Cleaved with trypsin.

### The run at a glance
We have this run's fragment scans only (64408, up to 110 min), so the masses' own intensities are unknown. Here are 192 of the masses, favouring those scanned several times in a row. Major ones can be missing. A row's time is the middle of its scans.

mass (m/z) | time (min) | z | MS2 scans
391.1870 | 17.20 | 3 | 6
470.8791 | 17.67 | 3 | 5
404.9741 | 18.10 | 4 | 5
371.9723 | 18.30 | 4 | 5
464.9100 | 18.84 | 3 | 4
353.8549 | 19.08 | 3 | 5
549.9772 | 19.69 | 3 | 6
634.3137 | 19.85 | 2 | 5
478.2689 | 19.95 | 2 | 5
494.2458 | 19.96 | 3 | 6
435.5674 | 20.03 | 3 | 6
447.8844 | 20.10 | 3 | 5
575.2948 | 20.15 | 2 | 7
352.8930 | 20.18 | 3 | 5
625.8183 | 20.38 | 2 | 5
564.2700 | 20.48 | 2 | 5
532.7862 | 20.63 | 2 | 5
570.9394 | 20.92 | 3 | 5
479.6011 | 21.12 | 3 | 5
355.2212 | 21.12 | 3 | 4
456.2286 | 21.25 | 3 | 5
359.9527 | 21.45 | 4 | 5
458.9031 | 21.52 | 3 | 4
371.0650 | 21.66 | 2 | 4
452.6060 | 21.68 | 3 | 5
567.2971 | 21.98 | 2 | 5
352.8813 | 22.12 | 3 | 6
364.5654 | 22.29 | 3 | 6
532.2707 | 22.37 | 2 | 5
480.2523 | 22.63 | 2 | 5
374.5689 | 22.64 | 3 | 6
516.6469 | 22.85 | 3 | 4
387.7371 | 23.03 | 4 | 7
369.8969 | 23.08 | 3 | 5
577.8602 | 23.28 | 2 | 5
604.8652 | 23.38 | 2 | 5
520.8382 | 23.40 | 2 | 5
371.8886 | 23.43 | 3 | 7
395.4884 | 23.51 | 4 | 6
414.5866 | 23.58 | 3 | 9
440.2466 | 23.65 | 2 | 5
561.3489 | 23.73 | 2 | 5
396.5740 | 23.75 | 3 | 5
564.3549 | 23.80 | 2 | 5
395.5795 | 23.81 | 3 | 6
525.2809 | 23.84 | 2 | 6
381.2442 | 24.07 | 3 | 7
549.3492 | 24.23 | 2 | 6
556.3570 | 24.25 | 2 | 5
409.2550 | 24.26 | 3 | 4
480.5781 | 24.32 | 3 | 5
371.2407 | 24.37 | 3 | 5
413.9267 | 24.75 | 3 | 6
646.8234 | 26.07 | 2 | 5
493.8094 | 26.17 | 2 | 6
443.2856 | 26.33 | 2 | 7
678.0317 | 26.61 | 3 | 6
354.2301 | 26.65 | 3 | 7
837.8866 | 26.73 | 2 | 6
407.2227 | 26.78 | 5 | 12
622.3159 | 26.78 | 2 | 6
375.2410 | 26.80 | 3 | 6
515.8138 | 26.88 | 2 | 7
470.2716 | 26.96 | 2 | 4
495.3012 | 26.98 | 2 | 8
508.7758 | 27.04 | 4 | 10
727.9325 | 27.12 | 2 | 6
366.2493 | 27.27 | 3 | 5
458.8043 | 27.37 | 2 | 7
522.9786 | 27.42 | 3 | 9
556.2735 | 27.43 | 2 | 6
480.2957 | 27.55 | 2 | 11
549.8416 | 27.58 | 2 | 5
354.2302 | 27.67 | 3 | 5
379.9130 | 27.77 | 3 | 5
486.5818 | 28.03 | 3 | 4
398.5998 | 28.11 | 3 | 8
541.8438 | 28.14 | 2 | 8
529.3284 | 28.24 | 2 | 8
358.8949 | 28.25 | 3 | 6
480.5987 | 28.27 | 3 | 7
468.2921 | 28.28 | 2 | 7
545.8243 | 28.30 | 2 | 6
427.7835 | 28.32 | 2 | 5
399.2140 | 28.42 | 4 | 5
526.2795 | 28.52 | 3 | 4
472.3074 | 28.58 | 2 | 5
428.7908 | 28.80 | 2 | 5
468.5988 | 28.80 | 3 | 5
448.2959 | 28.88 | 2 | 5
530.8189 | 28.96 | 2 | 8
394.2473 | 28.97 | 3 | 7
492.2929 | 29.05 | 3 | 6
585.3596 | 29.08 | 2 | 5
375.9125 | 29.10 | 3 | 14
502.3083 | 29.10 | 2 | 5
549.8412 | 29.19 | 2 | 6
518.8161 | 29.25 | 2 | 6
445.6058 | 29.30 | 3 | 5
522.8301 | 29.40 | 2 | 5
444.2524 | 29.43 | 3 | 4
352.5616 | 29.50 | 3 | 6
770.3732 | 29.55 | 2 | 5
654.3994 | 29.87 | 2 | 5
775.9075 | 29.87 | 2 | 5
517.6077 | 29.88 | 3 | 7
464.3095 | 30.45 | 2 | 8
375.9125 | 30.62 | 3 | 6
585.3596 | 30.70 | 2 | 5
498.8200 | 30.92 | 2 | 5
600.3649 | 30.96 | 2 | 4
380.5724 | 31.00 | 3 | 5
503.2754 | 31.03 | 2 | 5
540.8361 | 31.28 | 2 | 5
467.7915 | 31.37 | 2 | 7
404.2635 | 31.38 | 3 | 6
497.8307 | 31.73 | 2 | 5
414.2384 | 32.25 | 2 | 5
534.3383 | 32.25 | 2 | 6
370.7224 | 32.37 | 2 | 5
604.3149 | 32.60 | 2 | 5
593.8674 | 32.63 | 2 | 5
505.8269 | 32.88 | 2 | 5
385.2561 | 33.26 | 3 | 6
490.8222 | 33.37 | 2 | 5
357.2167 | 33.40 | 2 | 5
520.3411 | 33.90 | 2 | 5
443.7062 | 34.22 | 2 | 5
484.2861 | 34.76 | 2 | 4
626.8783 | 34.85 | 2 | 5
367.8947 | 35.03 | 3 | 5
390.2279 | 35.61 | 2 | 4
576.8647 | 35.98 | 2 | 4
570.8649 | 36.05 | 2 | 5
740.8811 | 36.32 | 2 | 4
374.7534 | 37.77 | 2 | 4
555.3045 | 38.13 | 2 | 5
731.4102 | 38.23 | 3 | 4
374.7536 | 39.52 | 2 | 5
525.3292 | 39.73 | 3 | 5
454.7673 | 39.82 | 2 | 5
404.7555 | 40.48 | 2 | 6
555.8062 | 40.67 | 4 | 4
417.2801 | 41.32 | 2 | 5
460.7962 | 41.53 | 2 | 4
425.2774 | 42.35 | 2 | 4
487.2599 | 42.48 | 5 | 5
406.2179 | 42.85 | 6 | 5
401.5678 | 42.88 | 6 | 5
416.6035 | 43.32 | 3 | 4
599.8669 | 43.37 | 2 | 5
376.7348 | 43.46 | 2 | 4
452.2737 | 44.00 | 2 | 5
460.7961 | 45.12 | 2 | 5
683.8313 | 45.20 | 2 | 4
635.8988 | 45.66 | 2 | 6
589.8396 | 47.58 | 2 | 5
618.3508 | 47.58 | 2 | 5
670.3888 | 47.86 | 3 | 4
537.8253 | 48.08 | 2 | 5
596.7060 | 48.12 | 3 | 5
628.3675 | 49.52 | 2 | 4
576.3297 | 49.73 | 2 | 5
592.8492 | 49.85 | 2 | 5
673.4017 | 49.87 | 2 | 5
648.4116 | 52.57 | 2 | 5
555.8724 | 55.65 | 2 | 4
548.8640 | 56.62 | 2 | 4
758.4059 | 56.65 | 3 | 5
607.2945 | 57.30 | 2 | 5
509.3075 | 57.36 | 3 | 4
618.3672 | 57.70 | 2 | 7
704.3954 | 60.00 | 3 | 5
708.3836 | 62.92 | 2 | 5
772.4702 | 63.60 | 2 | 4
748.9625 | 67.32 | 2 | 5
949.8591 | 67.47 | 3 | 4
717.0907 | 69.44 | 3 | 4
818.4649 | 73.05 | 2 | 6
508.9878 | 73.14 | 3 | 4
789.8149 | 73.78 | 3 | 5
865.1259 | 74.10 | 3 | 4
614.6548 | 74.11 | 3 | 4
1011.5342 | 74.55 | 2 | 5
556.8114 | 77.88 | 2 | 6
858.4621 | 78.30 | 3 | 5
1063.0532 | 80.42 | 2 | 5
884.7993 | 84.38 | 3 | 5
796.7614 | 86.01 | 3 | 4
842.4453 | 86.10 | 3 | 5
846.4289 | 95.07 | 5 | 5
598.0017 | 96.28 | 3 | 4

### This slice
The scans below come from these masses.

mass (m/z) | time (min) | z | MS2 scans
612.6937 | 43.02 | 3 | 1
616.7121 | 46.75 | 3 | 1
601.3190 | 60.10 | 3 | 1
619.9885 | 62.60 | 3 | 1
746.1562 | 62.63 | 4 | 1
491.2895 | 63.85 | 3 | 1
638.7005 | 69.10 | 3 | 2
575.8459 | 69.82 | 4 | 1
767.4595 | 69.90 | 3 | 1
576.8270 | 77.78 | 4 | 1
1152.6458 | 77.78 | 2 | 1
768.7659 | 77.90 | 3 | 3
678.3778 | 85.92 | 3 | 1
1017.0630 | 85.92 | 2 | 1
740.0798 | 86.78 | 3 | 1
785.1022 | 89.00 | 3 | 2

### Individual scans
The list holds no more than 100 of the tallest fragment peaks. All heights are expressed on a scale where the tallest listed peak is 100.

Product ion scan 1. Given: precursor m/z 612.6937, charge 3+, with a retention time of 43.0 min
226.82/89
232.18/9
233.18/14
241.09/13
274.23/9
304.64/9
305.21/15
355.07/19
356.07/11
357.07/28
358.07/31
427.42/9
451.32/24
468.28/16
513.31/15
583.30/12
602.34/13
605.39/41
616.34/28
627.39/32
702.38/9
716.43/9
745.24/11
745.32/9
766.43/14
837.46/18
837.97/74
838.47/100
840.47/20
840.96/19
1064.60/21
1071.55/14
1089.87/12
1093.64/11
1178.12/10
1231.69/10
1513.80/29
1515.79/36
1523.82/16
Best candidate: (tmtpro)-YDSK(tmtpro)EPGK(tmtpro)
How sure: leaning
Alternative assignments: none in contention
Annotated peaks: tag ion 305.21; y1 451.32; b1 468.28; b2 583.30; y3 605.39; b5++ 616.34; y6++ 627.39; y4-H2O 716.43; b5 1231.69

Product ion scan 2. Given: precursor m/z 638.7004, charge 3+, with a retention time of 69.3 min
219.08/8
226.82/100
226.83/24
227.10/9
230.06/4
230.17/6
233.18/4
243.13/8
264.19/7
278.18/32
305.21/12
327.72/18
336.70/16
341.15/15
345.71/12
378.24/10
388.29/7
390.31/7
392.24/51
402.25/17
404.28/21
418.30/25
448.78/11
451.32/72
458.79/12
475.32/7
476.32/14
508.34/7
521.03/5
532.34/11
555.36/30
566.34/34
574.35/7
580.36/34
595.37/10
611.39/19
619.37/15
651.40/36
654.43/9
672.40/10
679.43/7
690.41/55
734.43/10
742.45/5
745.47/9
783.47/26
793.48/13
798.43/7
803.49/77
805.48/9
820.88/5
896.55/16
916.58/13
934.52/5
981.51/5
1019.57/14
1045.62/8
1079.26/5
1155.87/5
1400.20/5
Best candidate: (tmtpro)-VQSALLEAM(ox)AEK(tmtpro)
How sure: confident
Alternative assignments: none in contention
Annotated peaks: tag ion 305.21; b1 404.28; y1 451.32; b2 532.34; y2 580.36; b3 619.37; y3 651.40; b4-H2O 672.40; b4 690.41; y4-CH4SO 734.43; y4 798.43; b5 803.49; y5-CH4SO 805.48; b6 916.58; y6-CH4SO 934.52; b7 1045.62
Likely also present: (tmtpro)-LHVELPENIDK(tmtpro), charge 3, m/z 639.04; its peaks: b2 555.36; y2 566.34; b3 654.43; y3 679.43; b4 783.47; y4 793.48; b5 896.55; y6 1019.57

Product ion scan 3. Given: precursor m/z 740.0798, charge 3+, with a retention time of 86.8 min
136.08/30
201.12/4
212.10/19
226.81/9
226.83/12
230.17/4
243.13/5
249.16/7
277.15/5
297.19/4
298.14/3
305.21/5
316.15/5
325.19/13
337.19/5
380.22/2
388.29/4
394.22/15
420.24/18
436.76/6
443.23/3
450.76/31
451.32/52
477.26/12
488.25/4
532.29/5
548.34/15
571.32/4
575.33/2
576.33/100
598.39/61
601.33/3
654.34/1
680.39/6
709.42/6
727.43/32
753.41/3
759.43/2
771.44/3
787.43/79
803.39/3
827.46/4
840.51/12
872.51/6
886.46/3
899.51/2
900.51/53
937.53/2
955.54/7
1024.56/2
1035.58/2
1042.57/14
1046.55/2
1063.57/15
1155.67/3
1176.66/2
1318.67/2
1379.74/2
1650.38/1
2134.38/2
Best candidate: (tmtpro)-N(deam)GVPNLYLSDLEFK(tmtpro)
How sure: confident
Alternative assignments: none in contention
Annotated peaks: imm Y 136.08; int LS 201.12; int PN 212.10; int LE 243.13; int LY-CO 249.16; int LY 277.15; int LSD-H2O 298.14; tag ion 305.21; int LSD 316.15; int PNL 325.19; b1 420.24; y1 451.32; b2 477.26; int PNLY 488.25; a3 548.34; b3 576.33; y2 598.39; int PNLYL 601.33; y3-H2O 709.42; y3 727.43; a5 759.43; b5 787.43; y4 840.51; a6 872.51; b6 900.51; y5-H2O 937.53; y5 955.54; y6-H2O 1024.56; a7 1035.58; y6 1042.57; b7-NH3 1046.55; b7 1063.57; y7 1155.67; b8 1176.66

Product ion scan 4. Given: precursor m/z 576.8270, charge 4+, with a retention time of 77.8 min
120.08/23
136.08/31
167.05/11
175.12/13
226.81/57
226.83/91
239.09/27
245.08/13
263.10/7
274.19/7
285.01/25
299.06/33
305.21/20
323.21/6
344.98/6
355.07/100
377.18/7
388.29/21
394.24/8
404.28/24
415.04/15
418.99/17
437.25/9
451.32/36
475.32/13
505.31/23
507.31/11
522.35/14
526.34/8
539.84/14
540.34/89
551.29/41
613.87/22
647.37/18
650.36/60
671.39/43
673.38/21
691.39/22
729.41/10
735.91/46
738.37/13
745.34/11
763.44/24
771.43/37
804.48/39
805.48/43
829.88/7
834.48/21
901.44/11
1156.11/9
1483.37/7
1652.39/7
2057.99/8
Best candidate: (tmtpro)-VAGDK(tmtpro)FDEAIVNYVR
How sure: confident
Alternative assignments: none in contention
Annotated peaks: imm F 120.08; imm Y 136.08; y1 175.12; y2 274.19; tag ion 305.21; int VNY 377.18; b1 404.28; y3 437.25; b2 475.32; b5++ 540.34; y4 551.29; b6++ 613.87; b4 647.37; y5 650.36; b7++ 671.39; b8++ 735.91; y6 763.44; b9++ 771.43; y7 834.48

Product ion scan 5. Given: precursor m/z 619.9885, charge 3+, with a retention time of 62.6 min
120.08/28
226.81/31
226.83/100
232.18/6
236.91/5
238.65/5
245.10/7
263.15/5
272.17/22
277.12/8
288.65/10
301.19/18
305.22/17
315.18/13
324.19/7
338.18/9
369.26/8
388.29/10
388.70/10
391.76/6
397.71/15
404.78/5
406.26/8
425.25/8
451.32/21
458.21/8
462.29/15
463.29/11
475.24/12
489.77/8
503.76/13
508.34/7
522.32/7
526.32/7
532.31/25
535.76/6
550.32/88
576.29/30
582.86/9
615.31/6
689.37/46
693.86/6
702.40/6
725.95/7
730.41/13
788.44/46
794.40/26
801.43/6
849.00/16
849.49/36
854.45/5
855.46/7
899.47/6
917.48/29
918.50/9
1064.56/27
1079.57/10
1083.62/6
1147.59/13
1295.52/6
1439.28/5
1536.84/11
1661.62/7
Best candidate: (tmtpro)-TGSPM(ox)FEVLTHYR
How sure: confident
Alternative assignments: none in contention
Annotated peaks: imm F 120.08; int PM(ox) 245.10; int FE 277.12; y4++ 288.65; tag ion 305.22; y2 338.18; b1 406.26; y3-NH3 458.21; b2 463.29; y3 475.24; a3 522.32; b3-H2O 532.31; b3 550.32; y4 576.29; y5 689.37; b5-CH4SO 730.41; y6 788.44; b5 794.40; y7-H2O 899.47; y7 917.48; y8 1064.56; y9-CH4SO 1147.59

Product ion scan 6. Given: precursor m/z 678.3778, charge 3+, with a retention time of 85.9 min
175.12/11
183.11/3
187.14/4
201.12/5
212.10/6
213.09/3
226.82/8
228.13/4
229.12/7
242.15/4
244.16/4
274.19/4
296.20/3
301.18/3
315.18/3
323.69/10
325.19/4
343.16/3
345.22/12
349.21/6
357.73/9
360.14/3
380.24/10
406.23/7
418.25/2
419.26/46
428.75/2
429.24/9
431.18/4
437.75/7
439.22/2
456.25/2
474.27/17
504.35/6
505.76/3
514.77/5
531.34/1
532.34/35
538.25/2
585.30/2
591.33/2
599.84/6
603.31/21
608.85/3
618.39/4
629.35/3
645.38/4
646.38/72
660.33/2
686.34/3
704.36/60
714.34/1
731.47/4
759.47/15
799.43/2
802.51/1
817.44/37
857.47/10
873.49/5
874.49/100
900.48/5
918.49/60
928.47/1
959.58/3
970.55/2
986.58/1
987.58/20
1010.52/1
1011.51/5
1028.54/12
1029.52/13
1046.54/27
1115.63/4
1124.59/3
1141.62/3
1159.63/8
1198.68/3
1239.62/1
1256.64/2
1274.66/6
Best candidate: (tmtpro)-NLNLDLQTLTEEAVR
How sure: confident
Alternative assignments: none in contention
Annotated peaks: y1 175.12; int LD-CO 201.12; int LN 228.13; int LD 229.12; int LQ 242.15; y2 274.19; int NLD 343.16; y3 345.22; int TEE 360.14; b1 419.26; int TEEA 431.18; y4-H2O 456.25; y4 474.27; a2 504.35; y9-H2O++ 514.77; b2 532.34; y5-H2O 585.30; y5 603.31; a3 618.39; b3-NH3 629.35; b3 646.38; y6-H2O 686.34; y6 704.36; a4 731.47; b4 759.47; y7-H2O 799.43; y7 817.44; b5-NH3 857.47; b5 874.49; y8-H2O 900.48; y8 918.49; a6 959.58; b6-NH3 970.55; b6 987.58; y9-H2O 1028.54; y9-NH3 1029.52; y9 1046.54; b7 1115.63; y10-H2O 1141.62; y10 1159.63; b8-H2O 1198.68; y11-H2O 1256.64; y11 1274.66

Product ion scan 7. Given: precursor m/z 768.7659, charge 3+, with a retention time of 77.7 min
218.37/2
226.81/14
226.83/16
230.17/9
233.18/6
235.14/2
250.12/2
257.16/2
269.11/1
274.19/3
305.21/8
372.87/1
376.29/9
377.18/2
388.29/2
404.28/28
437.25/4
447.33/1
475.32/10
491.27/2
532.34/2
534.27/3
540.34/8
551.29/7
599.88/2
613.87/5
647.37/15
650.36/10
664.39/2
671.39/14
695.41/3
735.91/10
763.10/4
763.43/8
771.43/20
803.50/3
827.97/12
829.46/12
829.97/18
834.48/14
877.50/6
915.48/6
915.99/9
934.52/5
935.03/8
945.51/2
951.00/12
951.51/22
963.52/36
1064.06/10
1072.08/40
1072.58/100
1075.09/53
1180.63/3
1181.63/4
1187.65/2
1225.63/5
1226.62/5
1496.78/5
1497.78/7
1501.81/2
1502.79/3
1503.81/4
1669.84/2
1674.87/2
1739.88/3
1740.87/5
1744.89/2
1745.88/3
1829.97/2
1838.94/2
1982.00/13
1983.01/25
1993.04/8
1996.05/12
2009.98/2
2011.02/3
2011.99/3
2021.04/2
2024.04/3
Same neutral mass as scan 4, at another charge and at about the same time. The peaks in common include that scan's b7++, b8++, b9++, y2, y3, y4, y5 and y7.
Best candidate: (tmtpro)-VAGDK(tmtpro)FDEAIVNYVR
How sure: confident
Alternative assignments: none in contention
Annotated peaks: y2-NH3 257.16; y2 274.19; tag ion 305.21; a1 376.29; int VNY 377.18; b1 404.28; y3 437.25; a2 447.33; b2 475.32; b3 532.34; y4-NH3 534.27; b5++ 540.34; y4 551.29; b6++ 613.87; b4 647.37; y5 650.36; b7++ 671.39; int DK(tmtpro)F 695.41; b8++ 735.91; p-NH3+++ 763.10; p-NH3+++ isotope 763.43; b9++ 771.43; b10++ 827.97; y11++ 829.46; y11++ isotope 829.97; y7 834.48; b11++ 877.50; y13++ 915.48; y13++ isotope 915.99; b12++ 934.52; b12++ isotope 935.03; y8-H2O 945.51; y14++ 951.00; y14++ isotope 951.51; y8 963.52; y10 1225.63; y10 isotope 1226.62; y13 1829.97

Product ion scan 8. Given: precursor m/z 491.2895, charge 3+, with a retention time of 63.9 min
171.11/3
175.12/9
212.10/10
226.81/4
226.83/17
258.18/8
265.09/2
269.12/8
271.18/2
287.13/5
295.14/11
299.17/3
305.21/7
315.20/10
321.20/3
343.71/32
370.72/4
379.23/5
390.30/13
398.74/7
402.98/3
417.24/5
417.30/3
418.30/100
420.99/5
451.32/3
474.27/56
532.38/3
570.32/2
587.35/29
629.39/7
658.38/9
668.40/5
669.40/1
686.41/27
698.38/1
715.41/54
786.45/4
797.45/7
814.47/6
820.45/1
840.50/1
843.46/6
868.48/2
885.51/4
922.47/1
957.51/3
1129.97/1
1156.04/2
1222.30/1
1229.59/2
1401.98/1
Best candidate: (tmtpro)-LPNGAGALGIER
How sure: confident
Alternative assignments: none in contention
Annotated peaks: int LG 171.11; y1 175.12; int PN 212.10; int PNG 269.12; y2-NH3 287.13; int GALG 299.17; tag ion 305.21; a1 390.30; y3 417.24; b1 418.30; y4 474.27; y5-NH3 570.32; y5 587.35; b3 629.39; y6 658.38; b4-H2O 668.40; b4 686.41; y7-NH3 698.38; y7 715.41; y8 786.45; b6-NH3 797.45; b6 814.47; y9 843.46; b7-NH3 868.48; b7 885.51; y10 957.51

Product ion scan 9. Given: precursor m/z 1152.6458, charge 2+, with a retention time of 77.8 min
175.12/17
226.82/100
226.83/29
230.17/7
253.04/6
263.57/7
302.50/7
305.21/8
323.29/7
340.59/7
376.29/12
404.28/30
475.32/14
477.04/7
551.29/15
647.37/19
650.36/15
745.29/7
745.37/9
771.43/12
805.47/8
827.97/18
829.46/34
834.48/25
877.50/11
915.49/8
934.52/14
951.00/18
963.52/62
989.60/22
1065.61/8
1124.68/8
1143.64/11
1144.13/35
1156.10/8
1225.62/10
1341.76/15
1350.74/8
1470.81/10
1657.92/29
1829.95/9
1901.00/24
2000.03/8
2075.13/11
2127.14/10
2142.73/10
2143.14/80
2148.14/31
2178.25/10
Same neutral mass as scan 7, at another charge and at about the same time. Shared peaks include scan 7's y5, y7, y8, y10, y11++, y13, y13++ and y14++.
Best candidate: (tmtpro)-VAGDK(tmtpro)FDEAIVNYVR
How sure: confident
Alternative assignments: none in contention
Annotated peaks: y1 175.12; tag ion 305.21; a1 376.29; b1 404.28; b2 475.32; y4 551.29; b4 647.37; y5 650.36; b9++ 771.43; b10++ 827.97; y11++ 829.46; y7 834.48; b11++ 877.50; y13++ 915.49; b12++ 934.52; y14++ 951.00; y8 963.52; p-H2O++ 1143.64; p-NH3++ 1144.13; y10 1225.62; b7 1341.76; b8 1470.81; y11 1657.92; y13 1829.95; y14 1901.00

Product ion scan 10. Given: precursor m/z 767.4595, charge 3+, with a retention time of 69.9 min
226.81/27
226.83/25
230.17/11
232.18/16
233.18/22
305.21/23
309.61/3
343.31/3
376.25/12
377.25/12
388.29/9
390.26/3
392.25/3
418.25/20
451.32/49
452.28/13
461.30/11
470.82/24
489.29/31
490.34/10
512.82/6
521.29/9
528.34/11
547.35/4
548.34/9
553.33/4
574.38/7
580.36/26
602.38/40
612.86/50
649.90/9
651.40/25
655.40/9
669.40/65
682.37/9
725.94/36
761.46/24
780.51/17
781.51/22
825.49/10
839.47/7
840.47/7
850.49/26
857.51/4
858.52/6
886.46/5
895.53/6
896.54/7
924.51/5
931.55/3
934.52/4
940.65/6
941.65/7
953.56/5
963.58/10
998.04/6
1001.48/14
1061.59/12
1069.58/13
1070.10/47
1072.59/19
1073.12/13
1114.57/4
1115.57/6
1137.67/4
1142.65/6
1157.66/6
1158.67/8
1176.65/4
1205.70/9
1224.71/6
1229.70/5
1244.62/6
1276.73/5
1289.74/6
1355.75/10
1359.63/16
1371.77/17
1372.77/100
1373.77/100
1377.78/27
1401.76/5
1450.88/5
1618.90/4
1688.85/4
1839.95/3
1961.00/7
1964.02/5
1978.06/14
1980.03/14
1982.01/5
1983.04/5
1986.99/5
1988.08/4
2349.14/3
Best candidate: (tmtpro)-TDK(tmtpro)AAEIIAQAEK(tmtpro)
How sure: confident
Alternative assignments: none in contention
Annotated peaks: tag ion 305.21; y1 451.32; b4++ 512.82; b2 521.29; b5++ 548.34; y2 580.36; b6++ 612.86; y3 651.40; b7++ 669.40; b8++ 725.94; b9++ 761.46; b10++ 825.49; y5 850.49; y6 963.58; y8 1205.70; b6 1224.71; b8 1450.88

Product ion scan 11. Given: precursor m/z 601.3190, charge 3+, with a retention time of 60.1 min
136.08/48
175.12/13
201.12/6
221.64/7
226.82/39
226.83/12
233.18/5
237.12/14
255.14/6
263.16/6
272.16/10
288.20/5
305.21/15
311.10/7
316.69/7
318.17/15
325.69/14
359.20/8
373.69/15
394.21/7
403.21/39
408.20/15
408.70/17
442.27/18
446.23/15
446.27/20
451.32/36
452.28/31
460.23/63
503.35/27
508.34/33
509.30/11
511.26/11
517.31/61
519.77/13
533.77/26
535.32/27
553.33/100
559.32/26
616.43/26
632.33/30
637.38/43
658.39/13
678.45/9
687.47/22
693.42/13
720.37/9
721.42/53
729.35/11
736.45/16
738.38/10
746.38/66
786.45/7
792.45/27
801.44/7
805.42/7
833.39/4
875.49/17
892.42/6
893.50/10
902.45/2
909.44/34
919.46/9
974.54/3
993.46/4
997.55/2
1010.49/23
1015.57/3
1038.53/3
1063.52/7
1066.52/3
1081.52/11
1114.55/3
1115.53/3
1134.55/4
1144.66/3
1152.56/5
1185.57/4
Best candidate: (tmtpro)-FTPAATYNDAGTIR
How sure: confident
Alternative assignments: none in contention
Annotated peaks: imm Y 136.08; y1 175.12; y2 288.20; tag ion 305.21; y4 446.27; b1 452.28; y5 517.31; b2-H2O 535.32; b2 553.33; y6 632.33; a4 693.42; b4 721.42; y7-NH3 729.35; y7 746.38; b5 792.45; b6-H2O 875.49; y8-NH3 892.42; b6 893.50; y8 909.44; y9-NH3 993.46; y9 1010.49; y10-H2O 1063.52; y10 1081.52; y11-H2O 1134.55; y11 1152.56
Likely also present: (tmtpro)-HTFDNFVEGK(tmtpro), charge 3, m/z 601.33; its peaks: y1 451.32; y2 508.34; y3 637.38; y4 736.45; b4 805.42; b5 919.46; b6 1066.52

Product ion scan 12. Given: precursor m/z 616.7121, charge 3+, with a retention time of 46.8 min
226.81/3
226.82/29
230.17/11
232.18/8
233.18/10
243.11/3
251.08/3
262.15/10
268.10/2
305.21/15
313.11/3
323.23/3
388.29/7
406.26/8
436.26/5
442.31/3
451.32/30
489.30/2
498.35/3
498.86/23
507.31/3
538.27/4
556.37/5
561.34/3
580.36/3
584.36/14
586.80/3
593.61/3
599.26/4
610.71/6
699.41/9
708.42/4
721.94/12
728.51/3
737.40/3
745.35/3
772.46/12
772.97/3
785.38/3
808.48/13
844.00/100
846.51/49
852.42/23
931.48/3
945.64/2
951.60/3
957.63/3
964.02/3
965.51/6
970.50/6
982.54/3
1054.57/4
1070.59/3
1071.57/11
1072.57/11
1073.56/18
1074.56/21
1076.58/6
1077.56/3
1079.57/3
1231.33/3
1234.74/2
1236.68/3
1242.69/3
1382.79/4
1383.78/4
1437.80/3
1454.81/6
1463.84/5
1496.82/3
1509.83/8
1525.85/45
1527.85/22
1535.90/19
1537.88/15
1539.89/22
Best candidate: (tmtpro)-TTTEDLK(tmtpro)K(tmtpro)
How sure: confident
Alternative assignments: none in contention
Annotated peaks: tag ion 305.21; b1 406.26; y2++ 442.31; y1 451.32; b2-H2O 489.30; y3++ 498.86; b2 507.31; y4++ 556.37; a3 580.36; p-H2O+++ 610.71; b7++ 699.41; y7++ 721.94; b4 737.40; b5 852.42; b6 965.51

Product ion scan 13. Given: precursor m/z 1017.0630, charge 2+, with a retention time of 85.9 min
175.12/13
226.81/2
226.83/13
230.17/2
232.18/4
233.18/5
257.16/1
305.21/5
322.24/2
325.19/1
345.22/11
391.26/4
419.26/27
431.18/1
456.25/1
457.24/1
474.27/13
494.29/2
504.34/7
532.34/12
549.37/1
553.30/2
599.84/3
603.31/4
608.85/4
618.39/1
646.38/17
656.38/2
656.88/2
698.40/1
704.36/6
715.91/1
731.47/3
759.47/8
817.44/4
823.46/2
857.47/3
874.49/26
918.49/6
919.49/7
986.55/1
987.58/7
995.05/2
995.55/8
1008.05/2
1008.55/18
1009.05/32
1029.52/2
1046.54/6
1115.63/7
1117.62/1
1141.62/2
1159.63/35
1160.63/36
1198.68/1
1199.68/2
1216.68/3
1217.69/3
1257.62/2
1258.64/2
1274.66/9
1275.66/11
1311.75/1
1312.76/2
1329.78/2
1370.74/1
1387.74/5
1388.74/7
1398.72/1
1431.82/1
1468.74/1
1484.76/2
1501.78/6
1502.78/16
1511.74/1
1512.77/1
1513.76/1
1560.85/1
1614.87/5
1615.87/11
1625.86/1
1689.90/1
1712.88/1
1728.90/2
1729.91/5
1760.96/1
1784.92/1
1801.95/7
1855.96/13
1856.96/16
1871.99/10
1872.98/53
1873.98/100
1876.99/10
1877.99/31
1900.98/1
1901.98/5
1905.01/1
Same neutral mass as scan 6, at another charge and at about the same time. The peaks in common include that scan's y4, y5, y6, y7, y8, y9, y10 and y11.
Best candidate: (tmtpro)-NLNLDLQTLTEEAVR
How sure: confident
Alternative assignments: none in contention
Annotated peaks: y1 175.12; y2-NH3 257.16; tag ion 305.21; y3 345.22; a1 391.26; b1 419.26; int TEEA 431.18; y4-H2O 456.25; y4-NH3 457.24; y4 474.27; a2 504.34; b2 532.34; y5 603.31; a3 618.39; b3 646.38; y6 704.36; a4 731.47; b4 759.47; y7 817.44; b5-NH3 857.47; b5 874.49; y8 918.49; y8 isotope 919.49; b6 987.58; p-H2O++ 1008.05; p-NH3++ 1008.55; p-NH3++ isotope 1009.05; y9-NH3 1029.52; y9 1046.54; b7 1115.63; y10-H2O 1141.62; y10 1159.63; y10 isotope 1160.63; b8-H2O 1198.68; b8-H2O isotope 1199.68; b8 1216.68; b8 isotope 1217.69; y11-NH3 1257.62; y11-NH3 isotope 1258.64; y11 1274.66; y11 isotope 1275.66; b9-H2O 1311.75; b9-H2O isotope 1312.76; b9 1329.78; y12 1387.74; y12 isotope 1388.74; y13-NH3 1484.76; y13 1501.78; y14 1614.87

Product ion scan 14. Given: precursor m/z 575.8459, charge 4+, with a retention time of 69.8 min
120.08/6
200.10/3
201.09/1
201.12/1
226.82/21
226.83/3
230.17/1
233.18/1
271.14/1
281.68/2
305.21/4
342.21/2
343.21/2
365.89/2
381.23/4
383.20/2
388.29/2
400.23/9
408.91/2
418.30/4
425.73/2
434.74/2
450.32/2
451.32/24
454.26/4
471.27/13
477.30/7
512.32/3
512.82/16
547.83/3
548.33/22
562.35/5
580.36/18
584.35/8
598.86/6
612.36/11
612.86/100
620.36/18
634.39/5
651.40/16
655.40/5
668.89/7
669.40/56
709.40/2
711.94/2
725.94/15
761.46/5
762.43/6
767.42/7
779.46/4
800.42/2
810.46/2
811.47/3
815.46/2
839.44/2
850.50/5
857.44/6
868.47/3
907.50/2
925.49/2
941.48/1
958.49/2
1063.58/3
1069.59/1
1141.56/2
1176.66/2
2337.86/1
Same neutral mass as scan 10, in a different charge state and at about the same time. Recurring here: that scan's b6++, b7++, b8++, b9++, y1, y2, y3 and y5.
Best candidate: (tmtpro)-TDK(tmtpro)AAEIIAQAEK(tmtpro)
How sure: confident
Alternative assignments: none in contention
Annotated peaks: int AQ 200.10; int AE 201.09; int AQA 271.14; y2-H2O++ 281.68; tag ion 305.21; y4-H2O++ 381.23; y1 451.32; b3++ 477.30; b4++ 512.82; b5++ 548.33; y2-H2O 562.35; y2 580.36; b6++ 612.86; y3 651.40; b7++ 669.40; b8++ 725.94; b9++ 761.46; y4-NH3 762.43; y4 779.46; y5 850.50
Likely also present: (tmtpro)-LSDFTGTDLAGPAR, charge 3, m/z 575.64; its peaks: y3 343.21; y4 400.23; y5 471.27; y6 584.35; b3 620.36; b4 767.42; y8 800.42; y9 857.44; b5 868.47; b6 925.49; y10 958.49; b8 1141.56

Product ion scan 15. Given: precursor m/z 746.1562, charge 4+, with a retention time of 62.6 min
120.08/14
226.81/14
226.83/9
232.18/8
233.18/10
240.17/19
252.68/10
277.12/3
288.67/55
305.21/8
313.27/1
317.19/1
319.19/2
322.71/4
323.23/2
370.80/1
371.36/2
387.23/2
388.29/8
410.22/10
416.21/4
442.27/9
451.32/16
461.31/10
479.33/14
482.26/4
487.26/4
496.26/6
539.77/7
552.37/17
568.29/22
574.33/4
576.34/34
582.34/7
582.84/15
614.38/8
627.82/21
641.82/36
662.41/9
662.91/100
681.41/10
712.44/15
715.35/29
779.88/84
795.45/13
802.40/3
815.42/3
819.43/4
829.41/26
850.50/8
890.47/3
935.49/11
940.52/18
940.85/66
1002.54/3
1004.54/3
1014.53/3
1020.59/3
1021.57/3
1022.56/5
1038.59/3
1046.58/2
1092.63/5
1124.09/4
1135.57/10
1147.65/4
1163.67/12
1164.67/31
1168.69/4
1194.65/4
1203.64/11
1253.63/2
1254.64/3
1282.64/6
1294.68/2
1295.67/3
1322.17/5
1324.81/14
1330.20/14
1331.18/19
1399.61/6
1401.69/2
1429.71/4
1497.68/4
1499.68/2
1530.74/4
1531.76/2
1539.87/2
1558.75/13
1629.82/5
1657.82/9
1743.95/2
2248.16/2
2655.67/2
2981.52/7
Best candidate: (tmtpro)-RN(deam)GGEATSGFFEVPK(tmtpro)NETK(tmtpro)
How sure: confident
Alternative assignments: none in contention
Annotated peaks: imm F 120.08; int FE 277.12; b2++ 288.67; tag ion 305.21; b3++ 317.19; b5++ 410.22; y6+++ 442.27; y1 451.32; b1 461.31; b7-H2O++ 487.26; b7++ 496.26; b8++ 539.77; y2 552.37; b9++ 568.29; b2 576.34; y5++ 614.38; b10++ 641.82; y6++ 662.91; y3 681.41; y7++ 712.44; b11++ 715.35; b12++ 779.88; y4 795.45; b5-NH3 802.40; b5 819.43; b13++ 829.41; y9++ 850.50; b6 890.47; y13++ 1046.58; b9 1135.57; y17-H2O++ 1194.65; y17++ 1203.64; a10 1254.64; b10 1282.64; y6 1324.81; b11 1429.71; b12 1558.75; a13 1629.82; b13 1657.82

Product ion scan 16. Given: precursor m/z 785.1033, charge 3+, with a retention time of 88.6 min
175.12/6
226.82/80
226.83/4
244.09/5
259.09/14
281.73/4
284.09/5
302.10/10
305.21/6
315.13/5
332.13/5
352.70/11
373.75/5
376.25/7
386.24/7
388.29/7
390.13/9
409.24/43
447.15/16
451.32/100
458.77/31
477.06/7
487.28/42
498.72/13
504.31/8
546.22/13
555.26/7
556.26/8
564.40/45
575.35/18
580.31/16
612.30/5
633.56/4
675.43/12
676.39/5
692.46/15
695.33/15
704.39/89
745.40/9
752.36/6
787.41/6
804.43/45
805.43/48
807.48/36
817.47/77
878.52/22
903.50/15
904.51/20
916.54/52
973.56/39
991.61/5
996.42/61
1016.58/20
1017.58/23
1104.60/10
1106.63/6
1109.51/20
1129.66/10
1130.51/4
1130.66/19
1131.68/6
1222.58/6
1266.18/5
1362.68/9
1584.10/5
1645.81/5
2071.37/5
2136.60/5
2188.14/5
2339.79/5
Best candidate: (tmtpro)-AAGAELVGMEDLAEQIK(tmtpro)
How sure: confident
Alternative assignments: none in contention
Annotated peaks: tag ion 305.21; b1 376.25; y1 451.32; b3 504.31; y2 564.40; b4 575.35; y3-NH3 675.43; a5 676.39; y3 692.46; b5 704.39; b6 817.47; b7 916.54; b8 973.56; b9 1104.60
Likely also present: (tmtpro)-SGMDGEDLILIVPQGTVFR, charge 3, m/z 784.42; its peaks: y1 175.12; b3 580.31; b4 695.33; b5 752.36; y7 804.43; y8 903.50; b7 996.42; y9 1016.58; y10 1129.66

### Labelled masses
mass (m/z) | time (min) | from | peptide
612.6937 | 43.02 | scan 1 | (tmtpro)-YDSK(tmtpro)EPGK(tmtpro) (uncertain)
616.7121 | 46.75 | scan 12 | (tmtpro)-TTTEDLK(tmtpro)K(tmtpro)
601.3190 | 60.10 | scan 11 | (tmtpro)-FTPAATYNDAGTIR
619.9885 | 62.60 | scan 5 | (tmtpro)-TGSPM(ox)FEVLTHYR
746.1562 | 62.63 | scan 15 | (tmtpro)-RN(deam)GGEATSGFFEVPK(tmtpro)NETK(tmtpro)
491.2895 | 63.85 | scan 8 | (tmtpro)-LPNGAGALGIER
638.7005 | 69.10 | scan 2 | (tmtpro)-VQSALLEAM(ox)AEK(tmtpro)
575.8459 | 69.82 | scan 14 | (tmtpro)-TDK(tmtpro)AAEIIAQAEK(tmtpro)
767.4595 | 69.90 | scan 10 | (tmtpro)-TDK(tmtpro)AAEIIAQAEK(tmtpro)
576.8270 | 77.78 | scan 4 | (tmtpro)-VAGDK(tmtpro)FDEAIVNYVR
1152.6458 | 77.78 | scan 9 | (tmtpro)-VAGDK(tmtpro)FDEAIVNYVR
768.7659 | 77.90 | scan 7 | (tmtpro)-VAGDK(tmtpro)FDEAIVNYVR
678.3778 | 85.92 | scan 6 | (tmtpro)-NLNLDLQTLTEEAVR
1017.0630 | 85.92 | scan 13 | (tmtpro)-NLNLDLQTLTEEAVR
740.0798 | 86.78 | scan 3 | (tmtpro)-N(deam)GVPNLYLSDLEFK(tmtpro)
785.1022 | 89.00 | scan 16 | (tmtpro)-AAGAELVGMEDLAEQIK(tmtpro)